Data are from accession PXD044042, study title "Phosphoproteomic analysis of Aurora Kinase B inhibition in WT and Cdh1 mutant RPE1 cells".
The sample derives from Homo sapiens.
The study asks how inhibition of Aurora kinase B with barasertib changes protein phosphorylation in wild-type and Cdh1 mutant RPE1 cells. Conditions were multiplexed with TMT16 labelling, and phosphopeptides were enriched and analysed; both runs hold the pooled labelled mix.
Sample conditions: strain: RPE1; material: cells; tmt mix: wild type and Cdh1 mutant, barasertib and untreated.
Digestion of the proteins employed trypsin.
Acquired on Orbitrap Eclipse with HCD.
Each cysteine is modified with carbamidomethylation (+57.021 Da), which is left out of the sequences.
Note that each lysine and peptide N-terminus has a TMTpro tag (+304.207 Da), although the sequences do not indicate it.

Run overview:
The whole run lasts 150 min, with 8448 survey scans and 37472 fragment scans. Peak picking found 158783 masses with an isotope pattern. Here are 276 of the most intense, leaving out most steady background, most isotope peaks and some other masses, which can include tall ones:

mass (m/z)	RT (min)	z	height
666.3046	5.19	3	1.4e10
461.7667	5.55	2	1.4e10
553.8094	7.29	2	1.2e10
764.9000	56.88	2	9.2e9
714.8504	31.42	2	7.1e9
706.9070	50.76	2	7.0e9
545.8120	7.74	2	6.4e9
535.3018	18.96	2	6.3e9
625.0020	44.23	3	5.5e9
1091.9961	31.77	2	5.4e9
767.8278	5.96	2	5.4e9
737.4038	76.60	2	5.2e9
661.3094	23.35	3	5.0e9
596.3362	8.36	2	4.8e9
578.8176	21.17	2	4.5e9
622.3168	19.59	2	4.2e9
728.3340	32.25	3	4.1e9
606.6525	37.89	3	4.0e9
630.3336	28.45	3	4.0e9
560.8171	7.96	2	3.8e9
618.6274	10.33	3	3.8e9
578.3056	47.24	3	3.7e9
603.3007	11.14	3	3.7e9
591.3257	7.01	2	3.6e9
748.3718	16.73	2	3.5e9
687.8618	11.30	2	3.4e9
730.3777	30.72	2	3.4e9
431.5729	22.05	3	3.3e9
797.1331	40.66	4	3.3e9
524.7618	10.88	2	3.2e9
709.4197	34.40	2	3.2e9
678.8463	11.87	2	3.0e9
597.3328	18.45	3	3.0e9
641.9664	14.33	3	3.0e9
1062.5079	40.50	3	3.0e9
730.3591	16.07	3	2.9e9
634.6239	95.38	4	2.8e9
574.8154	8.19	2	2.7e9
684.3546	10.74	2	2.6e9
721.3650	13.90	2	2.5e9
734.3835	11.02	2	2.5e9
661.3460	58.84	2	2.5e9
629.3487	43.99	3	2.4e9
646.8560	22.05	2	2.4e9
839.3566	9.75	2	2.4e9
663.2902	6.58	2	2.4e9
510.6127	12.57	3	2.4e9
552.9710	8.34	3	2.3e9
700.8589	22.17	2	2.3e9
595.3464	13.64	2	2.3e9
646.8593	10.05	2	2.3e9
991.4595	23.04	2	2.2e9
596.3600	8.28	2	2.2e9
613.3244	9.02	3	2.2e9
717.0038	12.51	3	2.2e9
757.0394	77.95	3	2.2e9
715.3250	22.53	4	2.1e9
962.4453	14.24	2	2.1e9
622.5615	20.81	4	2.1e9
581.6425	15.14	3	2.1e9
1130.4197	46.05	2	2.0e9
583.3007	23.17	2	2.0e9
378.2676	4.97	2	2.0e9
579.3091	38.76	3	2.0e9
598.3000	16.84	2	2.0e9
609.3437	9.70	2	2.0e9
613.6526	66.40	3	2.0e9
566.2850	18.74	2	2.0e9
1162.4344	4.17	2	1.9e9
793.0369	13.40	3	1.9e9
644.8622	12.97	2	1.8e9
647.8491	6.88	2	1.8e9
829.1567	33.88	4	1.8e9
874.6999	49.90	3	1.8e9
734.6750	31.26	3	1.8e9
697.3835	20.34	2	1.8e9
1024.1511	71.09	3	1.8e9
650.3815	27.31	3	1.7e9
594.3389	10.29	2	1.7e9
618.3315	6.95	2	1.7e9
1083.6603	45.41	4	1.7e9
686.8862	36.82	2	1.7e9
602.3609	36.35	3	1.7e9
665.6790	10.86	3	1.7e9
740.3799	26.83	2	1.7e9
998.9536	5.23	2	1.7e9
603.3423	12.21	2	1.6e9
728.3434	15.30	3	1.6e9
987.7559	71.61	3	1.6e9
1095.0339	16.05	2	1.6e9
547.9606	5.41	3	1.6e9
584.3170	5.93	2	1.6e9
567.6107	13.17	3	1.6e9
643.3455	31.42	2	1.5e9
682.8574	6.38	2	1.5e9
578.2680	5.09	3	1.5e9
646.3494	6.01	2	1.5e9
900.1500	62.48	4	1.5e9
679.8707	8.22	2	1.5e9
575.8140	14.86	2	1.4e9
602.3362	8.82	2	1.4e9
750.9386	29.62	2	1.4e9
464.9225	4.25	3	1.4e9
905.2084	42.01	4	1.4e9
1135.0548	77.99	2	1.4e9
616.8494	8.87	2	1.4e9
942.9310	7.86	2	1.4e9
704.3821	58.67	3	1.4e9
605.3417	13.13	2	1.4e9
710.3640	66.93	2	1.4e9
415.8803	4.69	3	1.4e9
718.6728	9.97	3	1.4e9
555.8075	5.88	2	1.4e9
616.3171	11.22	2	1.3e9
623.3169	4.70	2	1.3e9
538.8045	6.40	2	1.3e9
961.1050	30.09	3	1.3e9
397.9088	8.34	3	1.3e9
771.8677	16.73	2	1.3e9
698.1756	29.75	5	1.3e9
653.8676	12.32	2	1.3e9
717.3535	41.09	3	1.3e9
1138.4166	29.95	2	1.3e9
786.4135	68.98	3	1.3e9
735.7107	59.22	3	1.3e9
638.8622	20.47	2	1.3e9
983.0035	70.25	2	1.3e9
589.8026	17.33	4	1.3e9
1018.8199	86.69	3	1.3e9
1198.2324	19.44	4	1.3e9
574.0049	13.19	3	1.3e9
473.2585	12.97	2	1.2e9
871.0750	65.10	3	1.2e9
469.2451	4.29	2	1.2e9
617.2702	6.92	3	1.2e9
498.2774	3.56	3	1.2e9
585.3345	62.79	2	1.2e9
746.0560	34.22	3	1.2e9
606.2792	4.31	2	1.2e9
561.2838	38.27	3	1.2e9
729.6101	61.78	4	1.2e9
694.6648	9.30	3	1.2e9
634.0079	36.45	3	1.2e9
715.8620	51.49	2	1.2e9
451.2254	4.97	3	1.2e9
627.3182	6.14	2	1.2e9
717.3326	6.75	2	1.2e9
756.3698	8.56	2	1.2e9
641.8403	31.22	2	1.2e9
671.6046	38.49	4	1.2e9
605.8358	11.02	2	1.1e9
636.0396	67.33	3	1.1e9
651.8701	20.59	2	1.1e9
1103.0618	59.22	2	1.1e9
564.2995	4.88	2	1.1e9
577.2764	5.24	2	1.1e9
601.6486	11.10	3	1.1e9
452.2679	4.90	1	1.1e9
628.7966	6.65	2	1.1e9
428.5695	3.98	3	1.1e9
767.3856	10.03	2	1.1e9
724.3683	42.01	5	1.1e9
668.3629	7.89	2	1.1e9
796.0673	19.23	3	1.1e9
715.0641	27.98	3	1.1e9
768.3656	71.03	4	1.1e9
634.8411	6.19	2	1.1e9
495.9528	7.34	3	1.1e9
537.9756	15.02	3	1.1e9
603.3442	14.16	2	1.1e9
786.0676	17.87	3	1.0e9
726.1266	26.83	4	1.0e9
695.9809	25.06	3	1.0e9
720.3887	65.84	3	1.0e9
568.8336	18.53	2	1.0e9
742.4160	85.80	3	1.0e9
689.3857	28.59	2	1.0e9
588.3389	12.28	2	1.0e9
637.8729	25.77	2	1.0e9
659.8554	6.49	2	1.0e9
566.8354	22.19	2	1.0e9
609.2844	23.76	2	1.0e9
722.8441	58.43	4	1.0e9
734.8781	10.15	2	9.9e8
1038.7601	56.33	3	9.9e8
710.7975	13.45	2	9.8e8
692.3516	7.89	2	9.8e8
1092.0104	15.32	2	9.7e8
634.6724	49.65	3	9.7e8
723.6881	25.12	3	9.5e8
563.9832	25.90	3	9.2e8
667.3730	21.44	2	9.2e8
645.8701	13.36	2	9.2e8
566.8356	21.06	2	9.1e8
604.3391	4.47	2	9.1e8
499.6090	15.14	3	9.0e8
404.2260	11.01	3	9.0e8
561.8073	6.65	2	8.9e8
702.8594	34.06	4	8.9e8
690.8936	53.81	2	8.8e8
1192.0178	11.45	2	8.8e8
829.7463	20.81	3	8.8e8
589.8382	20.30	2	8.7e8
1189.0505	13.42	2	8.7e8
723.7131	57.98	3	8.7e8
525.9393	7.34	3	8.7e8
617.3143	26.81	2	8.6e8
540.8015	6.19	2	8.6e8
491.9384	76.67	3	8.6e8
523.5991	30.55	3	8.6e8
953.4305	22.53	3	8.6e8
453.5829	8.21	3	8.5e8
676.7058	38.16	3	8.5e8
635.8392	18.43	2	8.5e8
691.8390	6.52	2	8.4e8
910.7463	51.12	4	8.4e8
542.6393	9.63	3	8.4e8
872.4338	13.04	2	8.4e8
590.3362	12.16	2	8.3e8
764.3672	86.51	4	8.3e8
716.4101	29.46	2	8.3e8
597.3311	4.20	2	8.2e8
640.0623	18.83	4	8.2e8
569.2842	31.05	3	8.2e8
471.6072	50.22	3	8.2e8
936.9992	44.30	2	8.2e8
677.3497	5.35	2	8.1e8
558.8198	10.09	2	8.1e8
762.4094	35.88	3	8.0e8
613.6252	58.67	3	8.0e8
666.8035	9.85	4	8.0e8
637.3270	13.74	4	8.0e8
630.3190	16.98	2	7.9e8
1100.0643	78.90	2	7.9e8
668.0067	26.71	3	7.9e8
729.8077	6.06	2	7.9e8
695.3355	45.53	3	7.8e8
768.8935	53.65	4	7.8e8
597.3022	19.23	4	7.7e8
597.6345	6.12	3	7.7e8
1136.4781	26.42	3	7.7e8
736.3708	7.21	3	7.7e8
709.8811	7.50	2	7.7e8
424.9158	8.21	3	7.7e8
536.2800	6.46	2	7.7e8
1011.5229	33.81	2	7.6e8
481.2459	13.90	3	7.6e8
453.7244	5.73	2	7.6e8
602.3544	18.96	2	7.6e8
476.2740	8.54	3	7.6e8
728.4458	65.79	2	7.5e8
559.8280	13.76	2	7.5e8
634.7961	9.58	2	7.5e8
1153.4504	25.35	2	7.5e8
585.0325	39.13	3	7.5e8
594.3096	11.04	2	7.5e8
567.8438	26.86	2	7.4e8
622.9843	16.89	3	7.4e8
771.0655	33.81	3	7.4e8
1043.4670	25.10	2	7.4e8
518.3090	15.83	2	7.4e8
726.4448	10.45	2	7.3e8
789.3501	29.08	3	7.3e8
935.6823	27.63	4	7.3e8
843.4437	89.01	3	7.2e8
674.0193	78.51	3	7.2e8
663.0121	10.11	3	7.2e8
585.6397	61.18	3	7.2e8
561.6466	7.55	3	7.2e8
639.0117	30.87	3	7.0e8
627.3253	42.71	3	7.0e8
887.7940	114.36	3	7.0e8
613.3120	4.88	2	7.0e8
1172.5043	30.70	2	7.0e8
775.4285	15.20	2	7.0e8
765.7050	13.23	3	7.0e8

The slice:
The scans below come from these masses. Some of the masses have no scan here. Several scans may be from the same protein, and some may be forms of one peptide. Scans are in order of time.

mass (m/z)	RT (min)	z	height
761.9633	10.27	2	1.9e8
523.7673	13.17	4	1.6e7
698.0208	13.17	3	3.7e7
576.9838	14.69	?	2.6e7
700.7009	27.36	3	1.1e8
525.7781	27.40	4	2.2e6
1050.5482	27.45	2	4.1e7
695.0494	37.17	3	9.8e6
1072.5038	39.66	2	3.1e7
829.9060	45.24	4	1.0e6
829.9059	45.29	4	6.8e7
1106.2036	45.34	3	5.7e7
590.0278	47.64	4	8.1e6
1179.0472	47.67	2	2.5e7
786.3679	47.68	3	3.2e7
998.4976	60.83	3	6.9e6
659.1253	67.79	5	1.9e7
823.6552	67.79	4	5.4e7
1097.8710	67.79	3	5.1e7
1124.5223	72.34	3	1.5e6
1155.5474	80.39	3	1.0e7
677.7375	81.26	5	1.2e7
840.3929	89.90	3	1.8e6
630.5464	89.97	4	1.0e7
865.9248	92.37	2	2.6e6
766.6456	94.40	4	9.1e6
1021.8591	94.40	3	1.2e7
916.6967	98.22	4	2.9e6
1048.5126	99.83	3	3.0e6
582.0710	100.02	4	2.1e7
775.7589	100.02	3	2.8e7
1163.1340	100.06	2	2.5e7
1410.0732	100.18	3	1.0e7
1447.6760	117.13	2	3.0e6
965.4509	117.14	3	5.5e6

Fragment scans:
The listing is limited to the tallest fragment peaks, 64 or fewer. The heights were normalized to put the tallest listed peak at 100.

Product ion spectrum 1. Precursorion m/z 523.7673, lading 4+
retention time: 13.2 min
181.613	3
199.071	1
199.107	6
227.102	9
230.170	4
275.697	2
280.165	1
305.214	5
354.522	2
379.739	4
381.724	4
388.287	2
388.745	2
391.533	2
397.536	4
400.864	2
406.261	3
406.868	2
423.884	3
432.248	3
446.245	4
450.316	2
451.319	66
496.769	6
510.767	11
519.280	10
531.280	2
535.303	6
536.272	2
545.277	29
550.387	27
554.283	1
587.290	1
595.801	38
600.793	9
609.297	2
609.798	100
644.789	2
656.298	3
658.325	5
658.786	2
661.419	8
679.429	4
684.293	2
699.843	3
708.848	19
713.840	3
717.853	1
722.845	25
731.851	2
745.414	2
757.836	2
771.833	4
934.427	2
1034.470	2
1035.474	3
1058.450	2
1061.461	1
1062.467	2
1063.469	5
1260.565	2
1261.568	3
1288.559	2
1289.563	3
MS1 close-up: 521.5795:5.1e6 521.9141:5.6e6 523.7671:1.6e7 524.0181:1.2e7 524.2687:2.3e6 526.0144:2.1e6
Top hit: TEAREES(ph)EPEVK (99%)
Source protein: Microtubule-associated protein 1A (MAP1A, P78559)
Fragment ions: b8-H3PO4++ (609.798), y1+ (451.319), b7-H3PO4++ (545.277), y2+ (550.387), b10-H3PO4++ (722.845), b6++ (510.767), internal-EP (227.102), y3-H2O+ (661.419), b2+ (535.303), internal-EP-CO (199.107), b9-H3PO4++ (658.325), whole tag (305.214), y3+ (679.429), b5++ (446.245), b4++ (381.724), y4-H2O++ (379.739), b10++ (771.833), b1+ (406.261), y4++ (388.745), y2++ (275.697), b4-NH3+ (745.414), b8++ (658.786)

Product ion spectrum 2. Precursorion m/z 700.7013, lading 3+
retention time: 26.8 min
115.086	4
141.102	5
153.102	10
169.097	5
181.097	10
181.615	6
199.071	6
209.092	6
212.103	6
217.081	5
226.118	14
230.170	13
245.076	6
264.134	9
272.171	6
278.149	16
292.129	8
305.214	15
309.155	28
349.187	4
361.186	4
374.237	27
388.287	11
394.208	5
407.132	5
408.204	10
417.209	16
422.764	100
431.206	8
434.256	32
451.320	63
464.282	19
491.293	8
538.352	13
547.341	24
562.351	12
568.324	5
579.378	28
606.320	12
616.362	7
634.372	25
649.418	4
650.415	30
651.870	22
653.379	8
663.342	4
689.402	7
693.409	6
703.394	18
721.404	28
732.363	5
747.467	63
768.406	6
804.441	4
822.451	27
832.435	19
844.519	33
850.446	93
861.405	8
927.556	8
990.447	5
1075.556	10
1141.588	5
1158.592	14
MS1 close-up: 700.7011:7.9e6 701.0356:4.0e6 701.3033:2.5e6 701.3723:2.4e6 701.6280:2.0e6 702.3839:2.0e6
Top hit: ELSSEPQT(ph)PPAQK (99%)
Source protein: Microtubule-associated protein 1A (MAP1A, P78559)
Fragment ions: y5++ (422.764), b5+ (850.446), y4+ (747.467), y1+ (451.320), y5+ (844.519), b1+ (434.256), y3+ (650.415), y2+ (579.378), b4+ (721.404), a5+ (822.451), y4++ (374.237), b3+ (634.372), b2+ (547.341), y6-H3PO4++ (464.282), b5-H2O+ (832.435), b4-H2O+ (703.394), whole tag (305.214), internal-PQ (226.118), b8-H3PO4+ (1158.592), y2-NH3+ (562.351), b7+ (1075.556), y6-H3PO4+ (927.556), b3-H2O+ (616.362), a4+ (693.409), internal-SE-H2O (199.071), internal-SE (217.081), internal-PPAQ (394.208), internal-PA (169.097), internal-PQT(ph) (407.132), internal-PA-CO (141.102)

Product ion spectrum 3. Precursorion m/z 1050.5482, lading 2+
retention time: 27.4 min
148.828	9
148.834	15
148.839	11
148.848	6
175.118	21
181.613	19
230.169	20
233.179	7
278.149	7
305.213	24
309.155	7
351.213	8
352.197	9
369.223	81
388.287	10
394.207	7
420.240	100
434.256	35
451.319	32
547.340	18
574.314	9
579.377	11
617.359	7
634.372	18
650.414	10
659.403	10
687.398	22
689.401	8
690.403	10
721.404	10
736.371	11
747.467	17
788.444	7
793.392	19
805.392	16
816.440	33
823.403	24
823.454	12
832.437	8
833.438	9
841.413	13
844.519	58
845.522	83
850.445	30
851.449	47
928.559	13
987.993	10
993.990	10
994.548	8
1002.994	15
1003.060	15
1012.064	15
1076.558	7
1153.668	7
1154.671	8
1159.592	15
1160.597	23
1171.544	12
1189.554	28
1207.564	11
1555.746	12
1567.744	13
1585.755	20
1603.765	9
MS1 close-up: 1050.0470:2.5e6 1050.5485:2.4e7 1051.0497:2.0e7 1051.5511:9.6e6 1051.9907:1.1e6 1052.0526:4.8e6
The same neutral mass as scan 2, in a different charge state. Recurring here: that scan's b3+, b4+, b5+, y1+, y2+, y3+, y4+ and y5+.
Top hit: ELSSEPQT(ph)PPAQK (99%)
Source protein: Microtubule-associated protein 1A (MAP1A, P78559)
Fragment ions: y5+ (844.519), b1+ (434.256), y1+ (451.319), b5+ (850.445), whole tag (305.213), b2+ (547.340), b3+ (634.372), y4+ (747.467), y2+ (579.377), y3+ (650.414), b4+ (721.404), b5-H2O+ (832.437), internal-PPAQ (394.207)

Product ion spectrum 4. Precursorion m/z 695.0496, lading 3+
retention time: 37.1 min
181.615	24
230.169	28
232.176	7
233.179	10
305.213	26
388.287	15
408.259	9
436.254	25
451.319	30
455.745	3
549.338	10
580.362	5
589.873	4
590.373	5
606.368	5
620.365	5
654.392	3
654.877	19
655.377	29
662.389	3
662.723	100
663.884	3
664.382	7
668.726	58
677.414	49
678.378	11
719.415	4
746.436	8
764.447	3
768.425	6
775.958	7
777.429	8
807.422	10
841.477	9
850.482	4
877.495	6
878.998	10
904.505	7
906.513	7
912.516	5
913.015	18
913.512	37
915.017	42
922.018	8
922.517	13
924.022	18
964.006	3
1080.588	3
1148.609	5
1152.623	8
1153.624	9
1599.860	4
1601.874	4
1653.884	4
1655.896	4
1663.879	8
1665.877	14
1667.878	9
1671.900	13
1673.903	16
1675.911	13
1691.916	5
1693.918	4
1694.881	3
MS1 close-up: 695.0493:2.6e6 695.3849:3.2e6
Top hit: MLEEKS(ph)PEK (99%)
Source protein: Microtubule-associated protein 1A (MAP1A, P78559)
Fragment ions: y3+ (677.414), y1+ (451.319), b6-H3PO4++ 13C (655.377), whole tag (305.213), b1+ (436.254), b6-H3PO4++ (654.877), b3+ (678.378), b2+ (549.338), b4+ (807.422), a1+ (408.259), y4-H3PO4+ (746.436), b5++ (620.365), y5-H3PO4++ 13C (590.373), y2+ (580.362), y5-H3PO4++ (589.873), precursor-H3PO4+++ (662.389), y6-H3PO4++ (654.392)

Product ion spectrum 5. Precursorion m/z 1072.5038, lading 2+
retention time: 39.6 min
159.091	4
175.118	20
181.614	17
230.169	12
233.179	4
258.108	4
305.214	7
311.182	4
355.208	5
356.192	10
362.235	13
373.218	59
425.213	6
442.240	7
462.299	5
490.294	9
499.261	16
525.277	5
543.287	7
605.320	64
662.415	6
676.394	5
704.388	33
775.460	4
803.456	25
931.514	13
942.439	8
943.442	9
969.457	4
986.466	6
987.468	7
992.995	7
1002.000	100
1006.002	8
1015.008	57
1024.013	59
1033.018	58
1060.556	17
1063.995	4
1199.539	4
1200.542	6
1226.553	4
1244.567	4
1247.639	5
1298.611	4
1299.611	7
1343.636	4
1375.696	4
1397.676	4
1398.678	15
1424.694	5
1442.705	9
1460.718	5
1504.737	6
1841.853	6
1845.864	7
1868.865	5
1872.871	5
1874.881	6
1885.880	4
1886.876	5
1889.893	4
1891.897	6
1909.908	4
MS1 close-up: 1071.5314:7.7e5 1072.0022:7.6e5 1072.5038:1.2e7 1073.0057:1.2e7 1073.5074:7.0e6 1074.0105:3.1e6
Top hit: GQDVVQEWQETS(ph)PTR (98%)
Source protein: Microtubule-associated protein 1A (MAP1A, P78559)
Fragment ions: b3+ (605.320), y3+ (373.218), b4+ (704.388), b5+ (803.456), y1+ (175.118), b7+ (1060.556), b1+ (362.235), b6+ (931.514), y3-NH3+ (356.192), b2+ (490.294), y5-H3PO4+ (543.287), y4-H3PO4+ (442.240), whole tag (305.214), y8-H3PO4+ 13C (987.468), y8-H3PO4+ (986.466), a4+ (676.394), y3-H2O+ (355.208), a2+ (462.299), precursor-NH3++ (1063.995), W immonium (159.091), a5+ (775.460)

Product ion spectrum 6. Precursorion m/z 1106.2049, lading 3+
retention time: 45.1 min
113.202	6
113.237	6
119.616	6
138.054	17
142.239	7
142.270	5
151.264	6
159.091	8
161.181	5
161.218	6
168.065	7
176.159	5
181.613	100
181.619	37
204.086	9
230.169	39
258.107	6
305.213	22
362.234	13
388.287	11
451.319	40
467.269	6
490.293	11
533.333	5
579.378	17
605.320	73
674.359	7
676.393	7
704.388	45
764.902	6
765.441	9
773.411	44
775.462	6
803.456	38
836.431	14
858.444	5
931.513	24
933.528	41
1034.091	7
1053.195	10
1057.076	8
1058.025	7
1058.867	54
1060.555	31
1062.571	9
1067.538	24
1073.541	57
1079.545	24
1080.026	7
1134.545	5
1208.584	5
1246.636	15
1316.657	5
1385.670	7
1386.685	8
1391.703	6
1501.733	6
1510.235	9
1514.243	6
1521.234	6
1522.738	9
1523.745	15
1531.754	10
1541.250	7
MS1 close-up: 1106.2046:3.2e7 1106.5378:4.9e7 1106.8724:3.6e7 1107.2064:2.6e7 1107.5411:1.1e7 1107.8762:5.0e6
Compared with scan 5, this peptide measures about 1172.60 Da heavier. Shared peaks include scan 5's b1+, b2+, b3+, b4+, b5+, b6+ and b7+.
Top hit: GQDVVQEWQETS(ph)PTREEPAGEQK (90%) / GQDVVQEWQET(ph)SPTREEPAGEQK (10%)
Source protein: Microtubule-associated protein 1A (MAP1A, P78559)
Fragment ions (best match): b3+ (605.320), precursor-H3PO4+++ (1073.541), b4+ (704.388), y11++ (773.411), y6+ (933.528), y1+ (451.319), b5+ (803.456), b7+ (1060.555), b6+ (931.513), whole tag (305.213), y2+ (579.378), b8+ (1246.636), b1+ (362.234), b2+ (490.293), y4+ (765.441), y7+ (1062.571), W immonium (159.091), y16-H3PO4++ (1080.026), y9++ (674.359), a4+ (676.393), y6++ (467.269), a5+ (775.462), internal-QE (258.107), y11-NH3++ (764.902), y18-H3PO4++ (1208.584), y13-H3PO4++ (858.444)

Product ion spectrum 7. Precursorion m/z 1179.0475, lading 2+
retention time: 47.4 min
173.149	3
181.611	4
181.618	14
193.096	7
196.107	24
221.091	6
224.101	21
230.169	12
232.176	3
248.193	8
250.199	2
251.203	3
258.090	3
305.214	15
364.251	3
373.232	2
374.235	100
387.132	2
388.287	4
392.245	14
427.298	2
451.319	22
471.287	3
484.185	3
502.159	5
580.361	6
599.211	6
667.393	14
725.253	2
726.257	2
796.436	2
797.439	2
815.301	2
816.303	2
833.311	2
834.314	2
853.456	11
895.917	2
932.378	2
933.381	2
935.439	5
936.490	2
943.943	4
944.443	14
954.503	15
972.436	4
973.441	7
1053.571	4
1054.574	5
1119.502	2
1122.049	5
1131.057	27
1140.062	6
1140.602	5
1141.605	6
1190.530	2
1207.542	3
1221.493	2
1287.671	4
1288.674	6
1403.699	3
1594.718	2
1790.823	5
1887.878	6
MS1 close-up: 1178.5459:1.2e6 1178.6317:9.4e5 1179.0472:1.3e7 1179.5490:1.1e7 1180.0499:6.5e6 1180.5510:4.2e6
Top hit: S(ph)PPCEDFSVTGESEK (99%)
Source protein: Microtubule-associated protein 1A (MAP1A, P78559)
Fragment ions: y1+ (451.319), y6+ (954.503), whole tag (305.214), y3+ (667.393), y5+ (853.456), y8+ 13C (1141.605), y2+ (580.361), y9+ 13C (1288.674), y7+ 13C (1054.574), y8+ (1140.602), y7+ (1053.571), b6-H3PO4+ (972.436), y9+ (1287.671), b2-H3PO4+ (471.287), b7-H3PO4+ (1119.502), y6-H2O+ (936.490), y4+ 13C (797.439), y4+ (796.436)

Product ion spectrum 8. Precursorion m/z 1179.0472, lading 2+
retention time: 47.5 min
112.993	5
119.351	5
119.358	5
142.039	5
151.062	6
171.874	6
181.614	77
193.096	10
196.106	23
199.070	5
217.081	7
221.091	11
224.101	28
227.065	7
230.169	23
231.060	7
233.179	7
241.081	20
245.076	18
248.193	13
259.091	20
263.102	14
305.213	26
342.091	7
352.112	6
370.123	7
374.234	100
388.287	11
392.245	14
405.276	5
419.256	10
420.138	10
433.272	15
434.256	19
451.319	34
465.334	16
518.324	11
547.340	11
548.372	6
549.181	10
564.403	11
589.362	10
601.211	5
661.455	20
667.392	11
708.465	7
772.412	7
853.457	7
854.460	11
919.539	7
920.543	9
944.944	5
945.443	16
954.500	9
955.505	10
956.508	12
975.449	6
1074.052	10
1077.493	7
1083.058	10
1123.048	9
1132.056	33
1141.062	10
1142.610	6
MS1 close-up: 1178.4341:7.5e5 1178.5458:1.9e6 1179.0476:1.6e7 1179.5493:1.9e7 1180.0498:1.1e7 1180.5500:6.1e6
Same precursor as scan 7 and at about the same time. The peaks in common include scan 7's y1+, y3+, y5+ and y6+.
Top hit: S(ph)PPCEDFSVTGESEK (75%) / SPPCEDFS(ph)VTGESEK (10%)
Source protein: Microtubule-associated protein 1A (MAP1A, P78559)
Fragment ions (best match): y1+ (451.319), whole tag (305.213), y6+ 13C2 (956.508), y3+ (667.392), y6+ 13C (955.505), y6+ (954.500), y5+ (853.457)

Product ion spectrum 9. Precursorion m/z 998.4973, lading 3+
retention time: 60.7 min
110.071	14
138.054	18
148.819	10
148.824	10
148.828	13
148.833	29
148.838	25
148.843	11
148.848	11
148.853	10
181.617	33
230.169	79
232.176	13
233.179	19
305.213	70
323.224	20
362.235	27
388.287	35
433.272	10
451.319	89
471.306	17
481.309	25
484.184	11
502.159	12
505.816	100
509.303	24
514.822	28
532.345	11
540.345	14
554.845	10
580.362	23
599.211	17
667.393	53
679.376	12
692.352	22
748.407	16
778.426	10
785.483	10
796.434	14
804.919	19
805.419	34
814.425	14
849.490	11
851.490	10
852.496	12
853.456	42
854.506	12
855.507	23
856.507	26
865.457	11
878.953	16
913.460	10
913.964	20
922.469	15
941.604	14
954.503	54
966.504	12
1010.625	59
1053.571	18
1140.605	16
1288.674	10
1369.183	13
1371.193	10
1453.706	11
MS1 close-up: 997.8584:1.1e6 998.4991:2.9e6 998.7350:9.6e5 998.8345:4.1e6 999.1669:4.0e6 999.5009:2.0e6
Compared with scan 7, this peptide measures about 636.39 Da heavier. Shared peaks include scan 7's y1+, y2+, y3+, y4+, y5+, y6+, y7+ and y8+.
Top hit: GFKS(ph)PPCEDFSVTGESEK (99%)
Source protein: Microtubule-associated protein 1A (MAP1A, P78559)
Fragment ions: b4-H3PO4++ (505.816), y1+ (451.319), whole tag (305.213), b4-H3PO4+ (1010.625), y6+ (954.503), y3+ (667.393), y5+ (853.456), b9-H3PO4++ 13C (805.419), b1+ (362.235), a2+ (481.309), b2+ (509.303), y2+ (580.362), b9-H3PO4++ (804.919), y7+ (1053.571), b3++ (471.306), internal-PPCED (599.211), y8+ (1140.605), b3+ (941.604), y4+ (796.434), internal-PCED (502.159), internal-PPCE (484.184), y4-H2O+ (778.426)

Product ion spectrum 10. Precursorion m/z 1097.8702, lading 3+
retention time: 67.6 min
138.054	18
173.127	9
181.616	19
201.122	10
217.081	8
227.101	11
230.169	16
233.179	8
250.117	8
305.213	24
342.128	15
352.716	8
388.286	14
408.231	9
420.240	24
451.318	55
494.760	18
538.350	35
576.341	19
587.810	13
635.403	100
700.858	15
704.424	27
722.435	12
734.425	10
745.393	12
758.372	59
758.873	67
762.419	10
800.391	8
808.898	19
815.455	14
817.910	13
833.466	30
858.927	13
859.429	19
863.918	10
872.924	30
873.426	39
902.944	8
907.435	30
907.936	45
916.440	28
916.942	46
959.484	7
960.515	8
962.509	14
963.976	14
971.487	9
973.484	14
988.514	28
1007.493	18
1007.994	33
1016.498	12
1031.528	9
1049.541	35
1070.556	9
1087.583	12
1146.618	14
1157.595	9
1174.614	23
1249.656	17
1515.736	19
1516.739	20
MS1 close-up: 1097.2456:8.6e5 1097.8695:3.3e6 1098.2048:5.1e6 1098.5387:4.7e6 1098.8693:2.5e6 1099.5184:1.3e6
Top hit: DRWPEVSPEDTQSLSLSEES(ph)PSK (95%)
Source protein: Microtubule-associated protein 1A (MAP1A, P78559)
Fragment ions: y3+ (635.403), b10++ 13C (758.873), b10++ (758.372), y1+ (451.318), b13++ 13C (916.942), b13-H2O++ 13C (907.936), b12++ 13C (873.426), y7-H3PO4+ (1049.541), y2+ (538.350), b15-NH3++ (1007.994), y5-H3PO4+ (833.466), b12++ (872.924), b13-H2O++ (907.435), b5+ (988.514), b13++ (916.440), y4-H3PO4+ (704.424), b1+ (420.240), whole tag (305.213), b7+ (1174.614), b10+ 13C (1516.739), b2+ (576.341), b10+ (1515.736), b11++ (808.898), b5++ (494.760), b15-H2O++ (1007.493), y9-H3PO4+ (1249.656), b9++ (700.858), internal-PED (342.128), b14-H2O++ (963.976), a7+ (1146.618), y6-H3PO4+ (962.509), b7++ (587.810), b6+ (1087.583), b15++ (1016.498), b3-NH3+ (745.393), internal-PE (227.101), b3+ (762.419), b12-H2O++ (863.918), internal-SL (201.122), a3+ (734.425), internal-SL-CO (173.127), b5-NH3+ (971.487), b6-NH3+ (1070.556), b7-NH3+ (1157.595), y4-H3PO4++ (352.716), internal-DT (217.081), a5+ (960.515)

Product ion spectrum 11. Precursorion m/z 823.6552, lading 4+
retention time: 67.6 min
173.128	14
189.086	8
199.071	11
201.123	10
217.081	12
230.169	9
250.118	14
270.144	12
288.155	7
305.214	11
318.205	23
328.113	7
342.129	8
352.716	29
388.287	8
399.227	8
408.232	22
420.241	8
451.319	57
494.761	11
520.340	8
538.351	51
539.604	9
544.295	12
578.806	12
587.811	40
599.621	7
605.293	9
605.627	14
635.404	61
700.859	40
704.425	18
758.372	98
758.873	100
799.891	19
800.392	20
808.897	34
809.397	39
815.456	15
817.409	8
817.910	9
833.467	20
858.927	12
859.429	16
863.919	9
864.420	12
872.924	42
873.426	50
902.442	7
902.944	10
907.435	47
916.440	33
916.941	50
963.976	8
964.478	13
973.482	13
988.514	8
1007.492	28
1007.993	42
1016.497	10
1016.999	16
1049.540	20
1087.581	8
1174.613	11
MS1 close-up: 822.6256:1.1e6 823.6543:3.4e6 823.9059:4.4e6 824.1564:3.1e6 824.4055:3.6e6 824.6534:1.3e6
Same neutral mass as scan 10, at another charge and at about the same time. The peaks in common include scan 10's b10++, b11++, b12++, b13++, b15++, y1+, y2+ and y3+.
Top hit: DRWPEVSPEDTQSLSLSEES(ph)PSK (99%)
Source protein: Microtubule-associated protein 1A (MAP1A, P78559)
Fragment ions: b10++ 13C (758.873), b10++ (758.372), y3+ (635.404), y1+ (451.319), y2+ (538.351), b12++ 13C (873.426), b13++ 13C (916.941), b13-H2O++ (907.435), b12++ (872.924), b15-NH3++ (1007.993), b9++ (700.859), b7++ (587.811), b11++ 13C (809.397), b11++ (808.897), b13++ (916.440), y4-H3PO4++ (352.716), b15-H2O++ (1007.492), y3++ (318.205), y5-H3PO4+ (833.467), b11-H2O++ 13C (800.392), y7-H3PO4+ (1049.540), b11-H2O++ (799.891), y4-H3PO4+ (704.425), b15++ 13C (1016.999), internal-SL-CO (173.128), b14-NH3++ (964.478), internal-DT (217.081), internal-SLS-H2O (270.144), b12-H2O++ 13C (864.420), b6++ (544.295), b7-H2O++ (578.806), whole tag (305.214), b7+ (1174.613), b5++ (494.761), internal-DT-H2O (199.071), b15++ (1016.497), internal-SL (201.123), b12-H2O++ (863.919), internal-PED (342.129), b1+ (420.241), y2-H2O+ (520.340), b14-H2O++ (963.976), internal-DT-CO (189.086), b5+ (988.514), b6+ (1087.581), internal-SLS (288.155)

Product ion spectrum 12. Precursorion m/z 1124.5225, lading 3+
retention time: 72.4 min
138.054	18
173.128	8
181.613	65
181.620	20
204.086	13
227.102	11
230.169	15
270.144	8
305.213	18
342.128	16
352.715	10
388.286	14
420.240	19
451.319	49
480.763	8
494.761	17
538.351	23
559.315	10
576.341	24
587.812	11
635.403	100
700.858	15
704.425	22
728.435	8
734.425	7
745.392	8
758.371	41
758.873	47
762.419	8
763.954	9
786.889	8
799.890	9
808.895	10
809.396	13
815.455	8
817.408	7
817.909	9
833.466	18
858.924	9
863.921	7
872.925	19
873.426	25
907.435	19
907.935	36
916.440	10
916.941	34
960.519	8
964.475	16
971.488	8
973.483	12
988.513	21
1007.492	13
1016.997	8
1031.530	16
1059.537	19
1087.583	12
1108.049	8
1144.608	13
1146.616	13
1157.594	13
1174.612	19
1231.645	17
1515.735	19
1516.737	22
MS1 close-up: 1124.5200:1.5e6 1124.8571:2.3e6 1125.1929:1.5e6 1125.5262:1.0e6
Relative to scan 11, this peptide measures about 79.95 Da heavier. Recurring here: scan 11's b9++, b10++, b11++, b12++, b13++, y1+, y2+ and y3+.
Top hit: DRWPEVSPEDTQSLS(ph)LSEES(ph)PSK (60%) / DRWPEVSPEDTQS(ph)LSLSEES(ph)PSK (25%) / DRWPEVSPEDTQSLSLS(ph)EES(ph)PSK (5%) / DRWPEVSPEDT(ph)QSLSLSEES(ph)PSK (5%)
Source protein: Microtubule-associated protein 1A (MAP1A, P78559)
Fragment ions (best match): y3+ (635.403), y1+ (451.319), b10++ 13C (758.873), b10++ (758.371), b13-NH3++ (907.935), b12++ 13C (873.426), b2+ (576.341), y2+ (538.351), b10+ 13C (1516.737), y4-H3PO4+ (704.425), b5+ (988.513), b7+ (1174.612), b10+ (1515.735), b12++ (872.925), b1+ (420.240), b13-H2O++ (907.435), y5-H3PO4+ (833.466), whole tag (305.213), b5++ (494.761), internal-PED (342.128), b14-NH3++ (964.475), b9++ (700.858), b7-NH3+ (1157.594), a7+ (1146.616), b15-H3PO4++ (1007.492), b11++ 13C (809.396), b6+ (1087.583), b7++ (587.812), internal-PE (227.102), b2-NH3+ (559.315), y4-H3PO4++ (352.715), b11++ (808.895), b13++ (916.440), b11-H2O++ (799.890), b3-NH3+ (745.392), b5-NH3+ (971.488), b3+ (762.419), a5+ (960.519), b12-H2O++ (863.921), a3+ (734.425)

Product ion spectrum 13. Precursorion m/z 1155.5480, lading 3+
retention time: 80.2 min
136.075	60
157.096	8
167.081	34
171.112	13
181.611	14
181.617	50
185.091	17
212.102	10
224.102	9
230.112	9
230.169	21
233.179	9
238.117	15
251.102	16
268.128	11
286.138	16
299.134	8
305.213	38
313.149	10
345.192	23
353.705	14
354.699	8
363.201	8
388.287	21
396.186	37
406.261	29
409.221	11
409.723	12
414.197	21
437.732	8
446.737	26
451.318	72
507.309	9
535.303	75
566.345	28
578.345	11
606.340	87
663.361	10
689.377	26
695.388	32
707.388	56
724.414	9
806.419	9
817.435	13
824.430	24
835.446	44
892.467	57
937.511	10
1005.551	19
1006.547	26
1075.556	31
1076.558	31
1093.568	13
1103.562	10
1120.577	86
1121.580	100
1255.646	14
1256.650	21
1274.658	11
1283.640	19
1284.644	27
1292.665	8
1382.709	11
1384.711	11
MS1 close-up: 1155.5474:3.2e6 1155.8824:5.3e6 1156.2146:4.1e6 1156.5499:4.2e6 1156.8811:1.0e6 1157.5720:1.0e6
Top hit: TEATQGLDYVPSAGTIS(ph)PTSS(ph)LEEDK (55%) / TEATQGLDYVPS(ph)AGTISPTSS(ph)LEEDK (10%) / TEATQGLDYVPSAGTIS(ph)PTS(ph)SLEEDK (10%) / TEATQGLDYVPSAGT(ph)ISPTSS(ph)LEEDK (5%) / something unlisted (20%)
Source protein: Microtubule-associated protein 1A (MAP1A, P78559)
Fragment ions (best match): b8+ 13C (1121.580), b3+ (606.340), b8+ (1120.577), b2+ (535.303), y1+ (451.318), Y immonium (136.075), b6+ (892.467), b4+ (707.388), b5+ (835.446), whole tag (305.213), internal-PS-H2O (167.081), y3+ (695.388), b1+ (406.261), y2+ (566.345), b9+ 13C (1284.644), b4-H2O+ (689.377), y4+ (824.430), a9+ 13C (1256.650), internal-QGLD (414.197), b9+ (1283.640), b7+ (1005.551), internal-PS (185.091), internal-GLD (286.138), a9+ (1255.646), b5-H2O+ (817.435), internal-GL (171.112), y7-H3PO4+ (1093.568), b10+ (1382.709), a3+ (578.345), internal-TQ-H2O (212.102), internal-PSAG (313.149), y5+ (937.511), y4-H2O+ (806.419), internal-TQ (230.112), a2+ (507.309), internal-PS-CO (157.096)

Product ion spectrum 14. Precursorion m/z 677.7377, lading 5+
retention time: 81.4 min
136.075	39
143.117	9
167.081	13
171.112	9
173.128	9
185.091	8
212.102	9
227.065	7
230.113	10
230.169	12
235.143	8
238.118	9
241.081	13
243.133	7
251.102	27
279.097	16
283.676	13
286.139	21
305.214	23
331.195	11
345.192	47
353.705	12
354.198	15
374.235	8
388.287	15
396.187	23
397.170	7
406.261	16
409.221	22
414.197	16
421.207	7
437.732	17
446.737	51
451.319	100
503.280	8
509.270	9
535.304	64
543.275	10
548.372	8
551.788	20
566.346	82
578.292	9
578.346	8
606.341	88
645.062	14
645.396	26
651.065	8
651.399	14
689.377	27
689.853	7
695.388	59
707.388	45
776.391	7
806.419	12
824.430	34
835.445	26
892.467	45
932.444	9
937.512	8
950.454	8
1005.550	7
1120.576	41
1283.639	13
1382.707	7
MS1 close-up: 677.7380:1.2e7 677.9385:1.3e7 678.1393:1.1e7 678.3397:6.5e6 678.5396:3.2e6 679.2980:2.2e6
Top hit: TEATQGLDYVPSAGTIS(ph)PTSSLEEDK (60%) / TEATQGLDYVPSAGTISPTS(ph)SLEEDK (10%) / TEATQGLDYVPSAGTISPTSS(ph)LEEDK (10%) / TEATQGLDYVPSAGTISPT(ph)SSLEEDK (5%)
Source protein: Microtubule-associated protein 1A (MAP1A, P78559)
Fragment ions (best match): y1+ (451.319), b3+ (606.341), y2+ (566.346), b2+ (535.304), y3+ (695.388), b6+ (892.467), b4+ (707.388), b8+ (1120.576), Y immonium (136.075), y4+ (824.430), b4-H2O+ (689.377), internal-DY-CO (251.102), b5+ (835.445), whole tag (305.214), internal-GLD (286.139), b1+ (406.261), internal-DY (279.097), internal-QGLD (414.197), internal-PS-H2O (167.081), y2++ (283.676), b9+ (1283.639), y4-H2O+ (806.419), internal-TQ (230.113), internal-GL-CO (143.117), internal-GL (171.112), internal-TQ-H2O (212.102), internal-PS (185.091), a3+ (578.346), y5+ (937.512), b7+ (1005.550), b10+ (1382.707), y10-H3PO4++ (689.853), internal-LE (243.133)

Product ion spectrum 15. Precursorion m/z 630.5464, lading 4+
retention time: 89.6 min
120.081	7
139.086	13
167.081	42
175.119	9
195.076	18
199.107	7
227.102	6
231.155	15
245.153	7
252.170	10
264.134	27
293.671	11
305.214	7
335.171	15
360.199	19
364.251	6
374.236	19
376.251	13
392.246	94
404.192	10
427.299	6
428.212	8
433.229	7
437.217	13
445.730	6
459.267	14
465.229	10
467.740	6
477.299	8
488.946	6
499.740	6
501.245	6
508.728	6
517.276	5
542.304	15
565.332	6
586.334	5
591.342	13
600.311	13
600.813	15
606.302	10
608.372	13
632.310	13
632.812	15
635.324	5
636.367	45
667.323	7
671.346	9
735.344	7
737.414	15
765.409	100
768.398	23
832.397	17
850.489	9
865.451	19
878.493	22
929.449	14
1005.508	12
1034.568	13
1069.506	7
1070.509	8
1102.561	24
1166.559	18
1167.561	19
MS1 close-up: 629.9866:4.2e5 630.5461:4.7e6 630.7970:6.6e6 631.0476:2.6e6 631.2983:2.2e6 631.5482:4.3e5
Top hit: SPFEIIS(ph)PPAS(ph)PPEM(ox)VGQR (99%)
Source protein: Microtubule-associated protein 1A (MAP1A, P78559)
Fragment ions: b4+ (765.409), b1+ (392.246), b3+ (636.367), y7-CH4SO+ (768.398), b5+ (878.493), y11-H3PO4+ 13C (1167.561), y8-CH4SO+ (865.451), y3+ (360.199), y11-H3PO4+ (1166.559), y7+ (832.397), y12-H3PO4++ 13C (632.812), a4+ (737.414), y5-CH4SO+ (542.304), y4+ (459.267), y8+ (929.449), y12-H3PO4++ (632.310), a3+ (608.372), y8++ (465.229), y5+ (606.302), y6-CH4SO+ (671.346), y1+ (175.119), y10-H3PO4+ 13C (1070.509), y10-H3PO4+ (1069.506), y8-CH4SO++ (433.229), F immonium (120.081), y6+ (735.344), internal-PE-CO (199.107), whole tag (305.214), a1+ (364.251), internal-PE (227.102), y9-H3PO4++ (499.740)

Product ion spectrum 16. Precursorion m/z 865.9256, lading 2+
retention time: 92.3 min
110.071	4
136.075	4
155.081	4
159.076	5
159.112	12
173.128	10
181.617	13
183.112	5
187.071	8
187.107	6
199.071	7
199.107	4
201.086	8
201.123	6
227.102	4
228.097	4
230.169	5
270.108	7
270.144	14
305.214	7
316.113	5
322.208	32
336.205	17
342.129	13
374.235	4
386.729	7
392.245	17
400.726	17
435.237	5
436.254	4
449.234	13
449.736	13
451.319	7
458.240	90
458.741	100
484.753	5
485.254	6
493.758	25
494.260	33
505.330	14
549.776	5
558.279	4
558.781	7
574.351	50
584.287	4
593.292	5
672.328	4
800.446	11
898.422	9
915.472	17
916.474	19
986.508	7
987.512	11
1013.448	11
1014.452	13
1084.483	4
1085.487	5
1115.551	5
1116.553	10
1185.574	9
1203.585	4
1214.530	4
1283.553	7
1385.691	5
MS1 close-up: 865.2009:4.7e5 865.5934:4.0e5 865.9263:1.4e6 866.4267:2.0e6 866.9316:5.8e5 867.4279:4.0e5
Top hit: SLS(ph)PEDAESLSVL (99%)
Source protein: Microtubule-associated protein 1A (MAP1A, P78559)
Fragment ions: b3-H3PO4+ (574.351), b1+ (392.245), b6-H3PO4+ (915.472), b2+ (505.330), b6+ 13C (1014.452), b6+ (1013.448), b5-H3PO4+ (800.446), b5+ (898.422), b7-H3PO4+ (986.508), whole tag (305.214), b8-H3PO4+ (1115.551), b3+ (672.328), b7+ (1084.483)

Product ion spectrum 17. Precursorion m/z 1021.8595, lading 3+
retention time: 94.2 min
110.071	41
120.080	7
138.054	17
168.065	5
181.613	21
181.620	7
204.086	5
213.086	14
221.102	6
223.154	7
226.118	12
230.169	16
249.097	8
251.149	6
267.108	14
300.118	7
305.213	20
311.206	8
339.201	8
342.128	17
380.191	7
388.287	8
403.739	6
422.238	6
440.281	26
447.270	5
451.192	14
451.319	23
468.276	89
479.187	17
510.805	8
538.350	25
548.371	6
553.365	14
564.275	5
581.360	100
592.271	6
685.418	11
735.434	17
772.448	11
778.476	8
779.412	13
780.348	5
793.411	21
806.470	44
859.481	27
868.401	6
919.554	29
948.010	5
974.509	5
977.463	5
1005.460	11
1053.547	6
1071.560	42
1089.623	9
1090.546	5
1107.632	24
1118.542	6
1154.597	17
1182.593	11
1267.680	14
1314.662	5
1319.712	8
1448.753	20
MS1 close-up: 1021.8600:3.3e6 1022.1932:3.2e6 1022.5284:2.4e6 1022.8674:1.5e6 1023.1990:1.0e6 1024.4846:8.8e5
Top hit: YLPGAITSPDEHILT(ph)PDSSFSK (99%)
Source protein: Microtubule-associated protein 1A (MAP1A, P78559)
Fragment ions: b2+ (581.360), b1+ (468.276), b5+ (806.470), y7+ (1071.560), H immonium (110.071), b6+ (919.554), y5+ (859.481), a1+ (440.281), y2+ (538.350), b8+ (1107.632), y1+ (451.319), b12++ (793.411), whole tag (305.213), b11+ (1448.753), b4+ (735.434), internal-PDE (342.128), internal-PDEH (479.187), y8-H3PO4+ (1154.597), a2+ (553.365), y9-H3PO4+ (1267.680), internal-EH (267.108), internal-PD (213.086), internal-PGA (226.118), y3+ (685.418), y4+ (772.448), b8-H2O+ (1089.623), a5+ (778.476), internal-EH-H2O (249.097), b10+ (1319.712), internal-LPGA (339.201), internal-HI-CO (223.154), internal-EHI (380.191), internal-SPD (300.118), F immonium (120.080), y7-H2O+ (1053.547), internal-HI (251.149), internal-PDEHI (592.271), b15-H3PO4++ (948.010), y6+ (974.509)

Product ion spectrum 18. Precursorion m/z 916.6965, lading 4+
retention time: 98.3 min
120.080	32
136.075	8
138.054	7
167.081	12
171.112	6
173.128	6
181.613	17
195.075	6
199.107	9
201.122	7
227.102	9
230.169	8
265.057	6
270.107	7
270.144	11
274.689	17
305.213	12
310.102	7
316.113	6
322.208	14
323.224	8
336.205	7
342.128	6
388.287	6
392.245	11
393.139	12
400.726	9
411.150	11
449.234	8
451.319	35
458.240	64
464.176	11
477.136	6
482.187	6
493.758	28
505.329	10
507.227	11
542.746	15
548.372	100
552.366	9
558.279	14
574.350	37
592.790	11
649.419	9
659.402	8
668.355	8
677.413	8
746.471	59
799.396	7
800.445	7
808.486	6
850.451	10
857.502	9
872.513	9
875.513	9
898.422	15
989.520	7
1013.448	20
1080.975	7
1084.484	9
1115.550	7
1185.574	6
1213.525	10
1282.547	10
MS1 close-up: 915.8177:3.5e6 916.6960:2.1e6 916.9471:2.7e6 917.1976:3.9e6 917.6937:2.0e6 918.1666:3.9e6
Top hit: SLS(ph)PEDAESLSVLSVPS(ph)PDTANQEPTPK (30%) / SLS(ph)PEDAES(ph)LSVLSVPSPDTANQEPTPK (25%) / SLS(ph)PEDAESLS(ph)VLSVPSPDTANQEPTPK (20%) / SLS(ph)PEDAESLSVLS(ph)VPSPDTANQEPTPK (10%) / something unlisted (15%)
Source protein: Microtubule-associated protein 1A (MAP1A, P78559)
Fragment ions (best match): y2+ (548.372), y4+ (746.471), b3-H3PO4+ (574.350), y1+ (451.319), b6+ (1013.448), y2++ (274.689), b5+ (898.422), whole tag (305.213), b1+ (392.245), b9-H2O+ (1282.547), b2+ (505.329), b8+ (1213.525), y3+ (649.419), internal-PT (199.107), y5-H2O+ (857.502), internal-PE (227.102), y5+ (875.513), b7+ (1084.484), b5-H3PO4+ (800.445), b8-H3PO4+ (1115.550), internal-SL (201.122), internal-EDA (316.113), internal-SL-CO (173.128), internal-S(ph)P (265.057), internal-PED (342.128), internal-PS(ph)PD (477.136), internal-PT-CO (171.112)

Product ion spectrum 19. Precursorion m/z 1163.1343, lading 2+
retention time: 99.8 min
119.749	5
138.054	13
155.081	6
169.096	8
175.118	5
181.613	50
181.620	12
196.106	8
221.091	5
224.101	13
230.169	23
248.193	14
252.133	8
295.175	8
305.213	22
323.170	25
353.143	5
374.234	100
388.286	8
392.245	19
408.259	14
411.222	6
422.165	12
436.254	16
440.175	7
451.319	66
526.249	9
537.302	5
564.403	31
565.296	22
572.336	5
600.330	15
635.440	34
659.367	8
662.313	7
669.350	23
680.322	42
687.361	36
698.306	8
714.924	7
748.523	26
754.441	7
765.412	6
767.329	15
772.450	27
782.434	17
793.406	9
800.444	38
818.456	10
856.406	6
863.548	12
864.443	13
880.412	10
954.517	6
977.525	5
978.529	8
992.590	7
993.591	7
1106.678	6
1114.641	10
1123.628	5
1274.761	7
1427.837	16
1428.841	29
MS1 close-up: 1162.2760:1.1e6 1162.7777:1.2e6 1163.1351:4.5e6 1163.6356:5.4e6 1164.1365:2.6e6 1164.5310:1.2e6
Top hit: S(ph)PESLPGPALEDIAIK (99%)
Source protein: Microtubule-associated protein 1A (MAP1A, P78559)
Fragment ions: y1+ (451.319), b5-H3PO4+ (800.444), b4-H3PO4+ (687.361), y3+ (635.440), y2+ (564.403), y4+ (748.523), internal-PGPA (323.170), whole tag (305.213), internal-PGPALE (565.296), y11+ (1427.837), internal-PGPAL (436.254), b3-H3PO4+ (600.330), b4-H2O+ (767.329), y5+ (863.548), b5-H2O+ (880.412), internal-PALED (526.249), internal-PGP (252.133), b3+ (698.306), y6+ 13C (993.591), y6+ (992.590), b7-H3PO4+ (954.517), internal-PALE (411.222)

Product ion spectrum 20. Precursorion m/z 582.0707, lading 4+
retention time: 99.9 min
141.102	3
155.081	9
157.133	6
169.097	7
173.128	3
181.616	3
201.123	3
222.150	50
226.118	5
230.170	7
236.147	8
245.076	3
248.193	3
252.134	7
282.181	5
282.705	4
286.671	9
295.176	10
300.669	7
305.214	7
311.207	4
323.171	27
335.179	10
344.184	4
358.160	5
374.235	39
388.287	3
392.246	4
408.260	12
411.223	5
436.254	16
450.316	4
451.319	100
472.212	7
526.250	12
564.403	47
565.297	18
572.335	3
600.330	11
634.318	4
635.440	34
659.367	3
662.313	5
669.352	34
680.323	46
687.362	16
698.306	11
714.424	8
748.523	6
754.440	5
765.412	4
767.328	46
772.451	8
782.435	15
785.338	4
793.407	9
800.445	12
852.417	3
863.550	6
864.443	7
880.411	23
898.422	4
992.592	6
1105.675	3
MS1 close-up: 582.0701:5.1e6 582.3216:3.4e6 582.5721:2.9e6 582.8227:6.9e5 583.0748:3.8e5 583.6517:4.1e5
The same neutral mass as scan 19, at another charge and at about the same time. Shared peaks include that scan's b3+, y1+, y2+, y3+, y4+, y5+ and y6+.
Top hit: S(ph)PESLPGPALEDIAIK (99%)
Source protein: Microtubule-associated protein 1A (MAP1A, P78559)
Fragment ions: y1+ (451.319), y2+ (564.403), b4-H2O+ (767.328), y3+ (635.440), internal-PGPA (323.171), b5-H2O+ (880.411), internal-PGPALE (565.297), internal-PGPAL (436.254), b4-H3PO4+ (687.362), b5-H3PO4+ (800.445), internal-PALED (526.250), b3+ (698.306), b3-H3PO4+ (600.330), internal-PG (155.081), y11++ (714.424), internal-PGP (252.134), internal-PA (169.097), whole tag (305.214), b1+ (472.212), y6+ (992.592), y5+ (863.550), y4+ (748.523), internal-GPA (226.118), internal-LED (358.160), internal-PALE (411.223), internal-PAL (282.181), b5+ (898.422), y2++ (282.705), b4+ (785.338), internal-SL (201.123), internal-PA-CO (141.102), internal-SL-CO (173.128), y7+ (1105.675), internal-ED (245.076)

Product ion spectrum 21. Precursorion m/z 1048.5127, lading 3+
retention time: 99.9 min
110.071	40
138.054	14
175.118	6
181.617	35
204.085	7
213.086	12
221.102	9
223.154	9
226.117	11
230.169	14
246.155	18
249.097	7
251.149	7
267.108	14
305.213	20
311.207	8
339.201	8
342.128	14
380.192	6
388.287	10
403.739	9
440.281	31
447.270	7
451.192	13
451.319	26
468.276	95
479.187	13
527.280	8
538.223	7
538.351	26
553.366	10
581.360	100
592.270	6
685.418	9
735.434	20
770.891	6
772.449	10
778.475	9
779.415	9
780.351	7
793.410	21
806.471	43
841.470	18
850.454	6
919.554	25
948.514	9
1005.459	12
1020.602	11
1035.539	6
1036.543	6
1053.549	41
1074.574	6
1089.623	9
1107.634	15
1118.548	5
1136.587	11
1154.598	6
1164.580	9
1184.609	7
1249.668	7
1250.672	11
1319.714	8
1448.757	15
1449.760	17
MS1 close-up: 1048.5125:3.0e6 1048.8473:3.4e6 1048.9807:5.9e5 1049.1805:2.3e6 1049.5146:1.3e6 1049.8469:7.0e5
Against scan 17, this peptide measures about 79.96 Da heavier. The peaks in common include that scan's b8+, b10+, b11+, b12++, y1+, y2+, y3+ and y4+.
Top hit: YLPGAITSPDEHILT(ph)PDS(ph)SFSK (95%)
Source protein: Microtubule-associated protein 1A (MAP1A, P78559)
Fragment ions: b2+ (581.360), b1+ (468.276), b5+ (806.471), y7-H3PO4+ (1053.549), H immonium (110.071), a1+ (440.281), y1+ (451.319), y2+ (538.351), b6+ (919.554), b12++ (793.410), whole tag (305.213), b4+ (735.434), y5-H3PO4+ (841.470), b11+ 13C (1449.760), b8+ (1107.634), b11+ (1448.757), internal-PDE (342.128), internal-EH (267.108), internal-PDEH (479.187), internal-PD (213.086), b7+ (1020.602), internal-PGA (226.117), a2+ (553.366), y4+ (772.449), a5+ (778.475), b8-H2O+ (1089.623), y3+ (685.418), internal-HI-CO (223.154), b10+ (1319.714), y7-H3PO4++ (527.280), internal-LPGA (339.201), internal-EH-H2O (249.097), internal-HI (251.149), internal-PDEHI (592.270), internal-EHI (380.192)

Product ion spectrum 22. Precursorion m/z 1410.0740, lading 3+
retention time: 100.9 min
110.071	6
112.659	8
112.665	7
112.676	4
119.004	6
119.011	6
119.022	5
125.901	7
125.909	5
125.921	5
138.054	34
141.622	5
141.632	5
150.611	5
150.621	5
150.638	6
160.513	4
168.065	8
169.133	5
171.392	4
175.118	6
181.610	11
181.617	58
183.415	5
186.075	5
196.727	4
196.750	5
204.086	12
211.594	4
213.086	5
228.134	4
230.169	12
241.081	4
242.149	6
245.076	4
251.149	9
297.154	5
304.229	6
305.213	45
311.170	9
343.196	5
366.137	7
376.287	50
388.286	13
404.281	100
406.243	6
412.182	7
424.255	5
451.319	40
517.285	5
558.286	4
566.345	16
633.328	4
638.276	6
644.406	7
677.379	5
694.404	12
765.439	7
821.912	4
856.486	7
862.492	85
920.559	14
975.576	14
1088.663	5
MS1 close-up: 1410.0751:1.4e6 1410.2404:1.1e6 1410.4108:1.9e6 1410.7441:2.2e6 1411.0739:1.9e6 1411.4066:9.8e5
Top hit: VPPPRS(ph)PQAQEAPVNIDEGLTGCTIQLLPAQDK (70%) / VPPPRSPQAQEAPVNIDEGLTGCT(ph)IQLLPAQDK (10%) / VPPPRSPQAQEAPVNIDEGLT(ph)GCTIQLLPAQDK (10%)
Source protein: Microtubule-associated protein 1A (MAP1A, P78559)
Fragment ions (best match): b1+ (404.281), y5+ (862.492), a1+ (376.287), whole tag (305.213), y1+ (451.319), y2+ (566.345), y6+ (975.576), b6-H3PO4+ (920.559), y3+ (694.404), internal-PVN (311.170), y4+ (765.439), internal-PAQD (412.182), internal-IQ (242.149), y7+ (1088.663), y3-NH3+ (677.379), internal-TIQ (343.196), internal-PVNI (424.255), internal-PQA (297.154), b12++ (821.912), internal-NI (228.134), internal-DE (245.076)

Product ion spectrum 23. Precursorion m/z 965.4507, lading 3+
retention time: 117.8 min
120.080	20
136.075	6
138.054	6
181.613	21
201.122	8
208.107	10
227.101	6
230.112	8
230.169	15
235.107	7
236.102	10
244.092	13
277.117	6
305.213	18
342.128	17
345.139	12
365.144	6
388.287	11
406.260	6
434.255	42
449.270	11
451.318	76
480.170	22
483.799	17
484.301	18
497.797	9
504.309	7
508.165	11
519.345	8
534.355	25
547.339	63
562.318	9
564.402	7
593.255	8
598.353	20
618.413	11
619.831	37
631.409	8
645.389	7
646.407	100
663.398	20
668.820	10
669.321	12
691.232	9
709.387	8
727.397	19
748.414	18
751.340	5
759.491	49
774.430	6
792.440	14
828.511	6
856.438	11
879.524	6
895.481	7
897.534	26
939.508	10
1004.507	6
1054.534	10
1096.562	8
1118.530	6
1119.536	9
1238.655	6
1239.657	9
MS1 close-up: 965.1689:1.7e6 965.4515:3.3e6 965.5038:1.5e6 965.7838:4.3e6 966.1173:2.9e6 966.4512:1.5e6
Top hit: ELVLS(ph)S(ph)PEDLTQDFEEM(ox)K (95%)
Source protein: Microtubule-associated protein 1A (MAP1A, P78559)
Fragment ions: b3+ (646.407), y1+ (451.318), b2+ (547.339), b4+ (759.491), b1+ (434.255), y2-CH4SO+ (534.355), y2+ (598.353), F immonium (120.080), y3-CH4SO+ (663.398), y3+ (727.397), whole tag (305.213), internal-PED (342.128), y4-CH4SO+ (792.440), internal-QD (244.092), internal-TQD (345.139), a3+ (618.413), y4+ (856.438), y6-CH4SO+ (1054.534), y5-CH4SO+ (939.508), a2+ (519.345), internal-TQ (230.112), y3-H2O+ (709.387), internal-FE (277.117), a1+ (406.260), internal-PE (227.101), b5-H3PO4+ (828.511), y6+ (1118.530)

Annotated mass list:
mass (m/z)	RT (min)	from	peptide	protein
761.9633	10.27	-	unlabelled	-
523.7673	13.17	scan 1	TEAREES(ph)EPEVK	MAP1A
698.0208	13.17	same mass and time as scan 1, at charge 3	TEAREES(ph)EPEVK	MAP1A
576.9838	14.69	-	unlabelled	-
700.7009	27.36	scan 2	ELSSEPQT(ph)PPAQK	MAP1A
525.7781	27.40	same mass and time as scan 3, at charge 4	ELSSEPQT(ph)PPAQK	MAP1A
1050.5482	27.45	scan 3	ELSSEPQT(ph)PPAQK	MAP1A
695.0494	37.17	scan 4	MLEEKS(ph)PEK	MAP1A
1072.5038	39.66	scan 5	GQDVVQEWQETS(ph)PTR	MAP1A
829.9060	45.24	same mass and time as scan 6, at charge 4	GQDVVQEWQETS(ph)PTREEPAGEQK (site uncertain)	MAP1A
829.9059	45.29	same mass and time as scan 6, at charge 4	GQDVVQEWQETS(ph)PTREEPAGEQK (site uncertain)	MAP1A
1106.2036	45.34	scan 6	GQDVVQEWQETS(ph)PTREEPAGEQK (site uncertain)	MAP1A
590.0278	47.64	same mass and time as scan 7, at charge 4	S(ph)PPCEDFSVTGESEK	MAP1A
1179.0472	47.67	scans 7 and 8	S(ph)PPCEDFSVTGESEK	MAP1A
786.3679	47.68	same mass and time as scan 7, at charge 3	S(ph)PPCEDFSVTGESEK	MAP1A
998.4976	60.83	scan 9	GFKS(ph)PPCEDFSVTGESEK	MAP1A
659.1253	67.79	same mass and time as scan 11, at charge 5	DRWPEVSPEDTQSLSLSEES(ph)PSK	MAP1A
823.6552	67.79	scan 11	DRWPEVSPEDTQSLSLSEES(ph)PSK	MAP1A
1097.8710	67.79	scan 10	DRWPEVSPEDTQSLSLSEES(ph)PSK	MAP1A
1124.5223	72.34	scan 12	DRWPEVSPEDTQSLS(ph)LSEES(ph)PSK (site uncertain)	MAP1A
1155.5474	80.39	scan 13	TEATQGLDYVPSAGTIS(ph)PTSS(ph)LEEDK (site uncertain)	MAP1A
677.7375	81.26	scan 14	TEATQGLDYVPSAGTIS(ph)PTSSLEEDK (site uncertain)	MAP1A
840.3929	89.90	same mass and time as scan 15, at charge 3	SPFEIIS(ph)PPAS(ph)PPEM(ox)VGQR	MAP1A
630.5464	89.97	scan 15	SPFEIIS(ph)PPAS(ph)PPEM(ox)VGQR	MAP1A
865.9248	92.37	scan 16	SLS(ph)PEDAESLSVL	MAP1A
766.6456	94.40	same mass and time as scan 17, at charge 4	YLPGAITSPDEHILT(ph)PDSSFSK	MAP1A
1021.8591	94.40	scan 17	YLPGAITSPDEHILT(ph)PDSSFSK	MAP1A
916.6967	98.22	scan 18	SLS(ph)PEDAESLSVLSVPS(ph)PDTANQEPTPK (site uncertain)	MAP1A
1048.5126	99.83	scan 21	YLPGAITSPDEHILT(ph)PDS(ph)SFSK	MAP1A
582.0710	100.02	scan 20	S(ph)PESLPGPALEDIAIK	MAP1A
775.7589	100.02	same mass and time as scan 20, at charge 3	S(ph)PESLPGPALEDIAIK	MAP1A
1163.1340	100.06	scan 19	S(ph)PESLPGPALEDIAIK	MAP1A
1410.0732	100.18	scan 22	VPPPRS(ph)PQAQEAPVNIDEGLTGCTIQLLPAQDK (site uncertain)	MAP1A
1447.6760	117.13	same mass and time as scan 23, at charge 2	ELVLS(ph)S(ph)PEDLTQDFEEM(ox)K	MAP1A
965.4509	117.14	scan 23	ELVLS(ph)S(ph)PEDLTQDFEEM(ox)K	MAP1A

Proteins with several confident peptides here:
- Scans 1, 2, 3, 4, 5, 6, 7, 8, 9, 10, 11, 12, 13, 14, 15, 16, 17, 18, 19, 20, 21, 22 and 23: 16 peptides of Microtubule-associated protein 1A (MAP1A, P78559). These scans cover residues 497-509, 522-539, 638-649, 880-923, 1064-1096, 1144-1171, 1184-1206, 1304-1341, 1595-1603, 1643-1665 and 1791-1809 of its 2803 residues.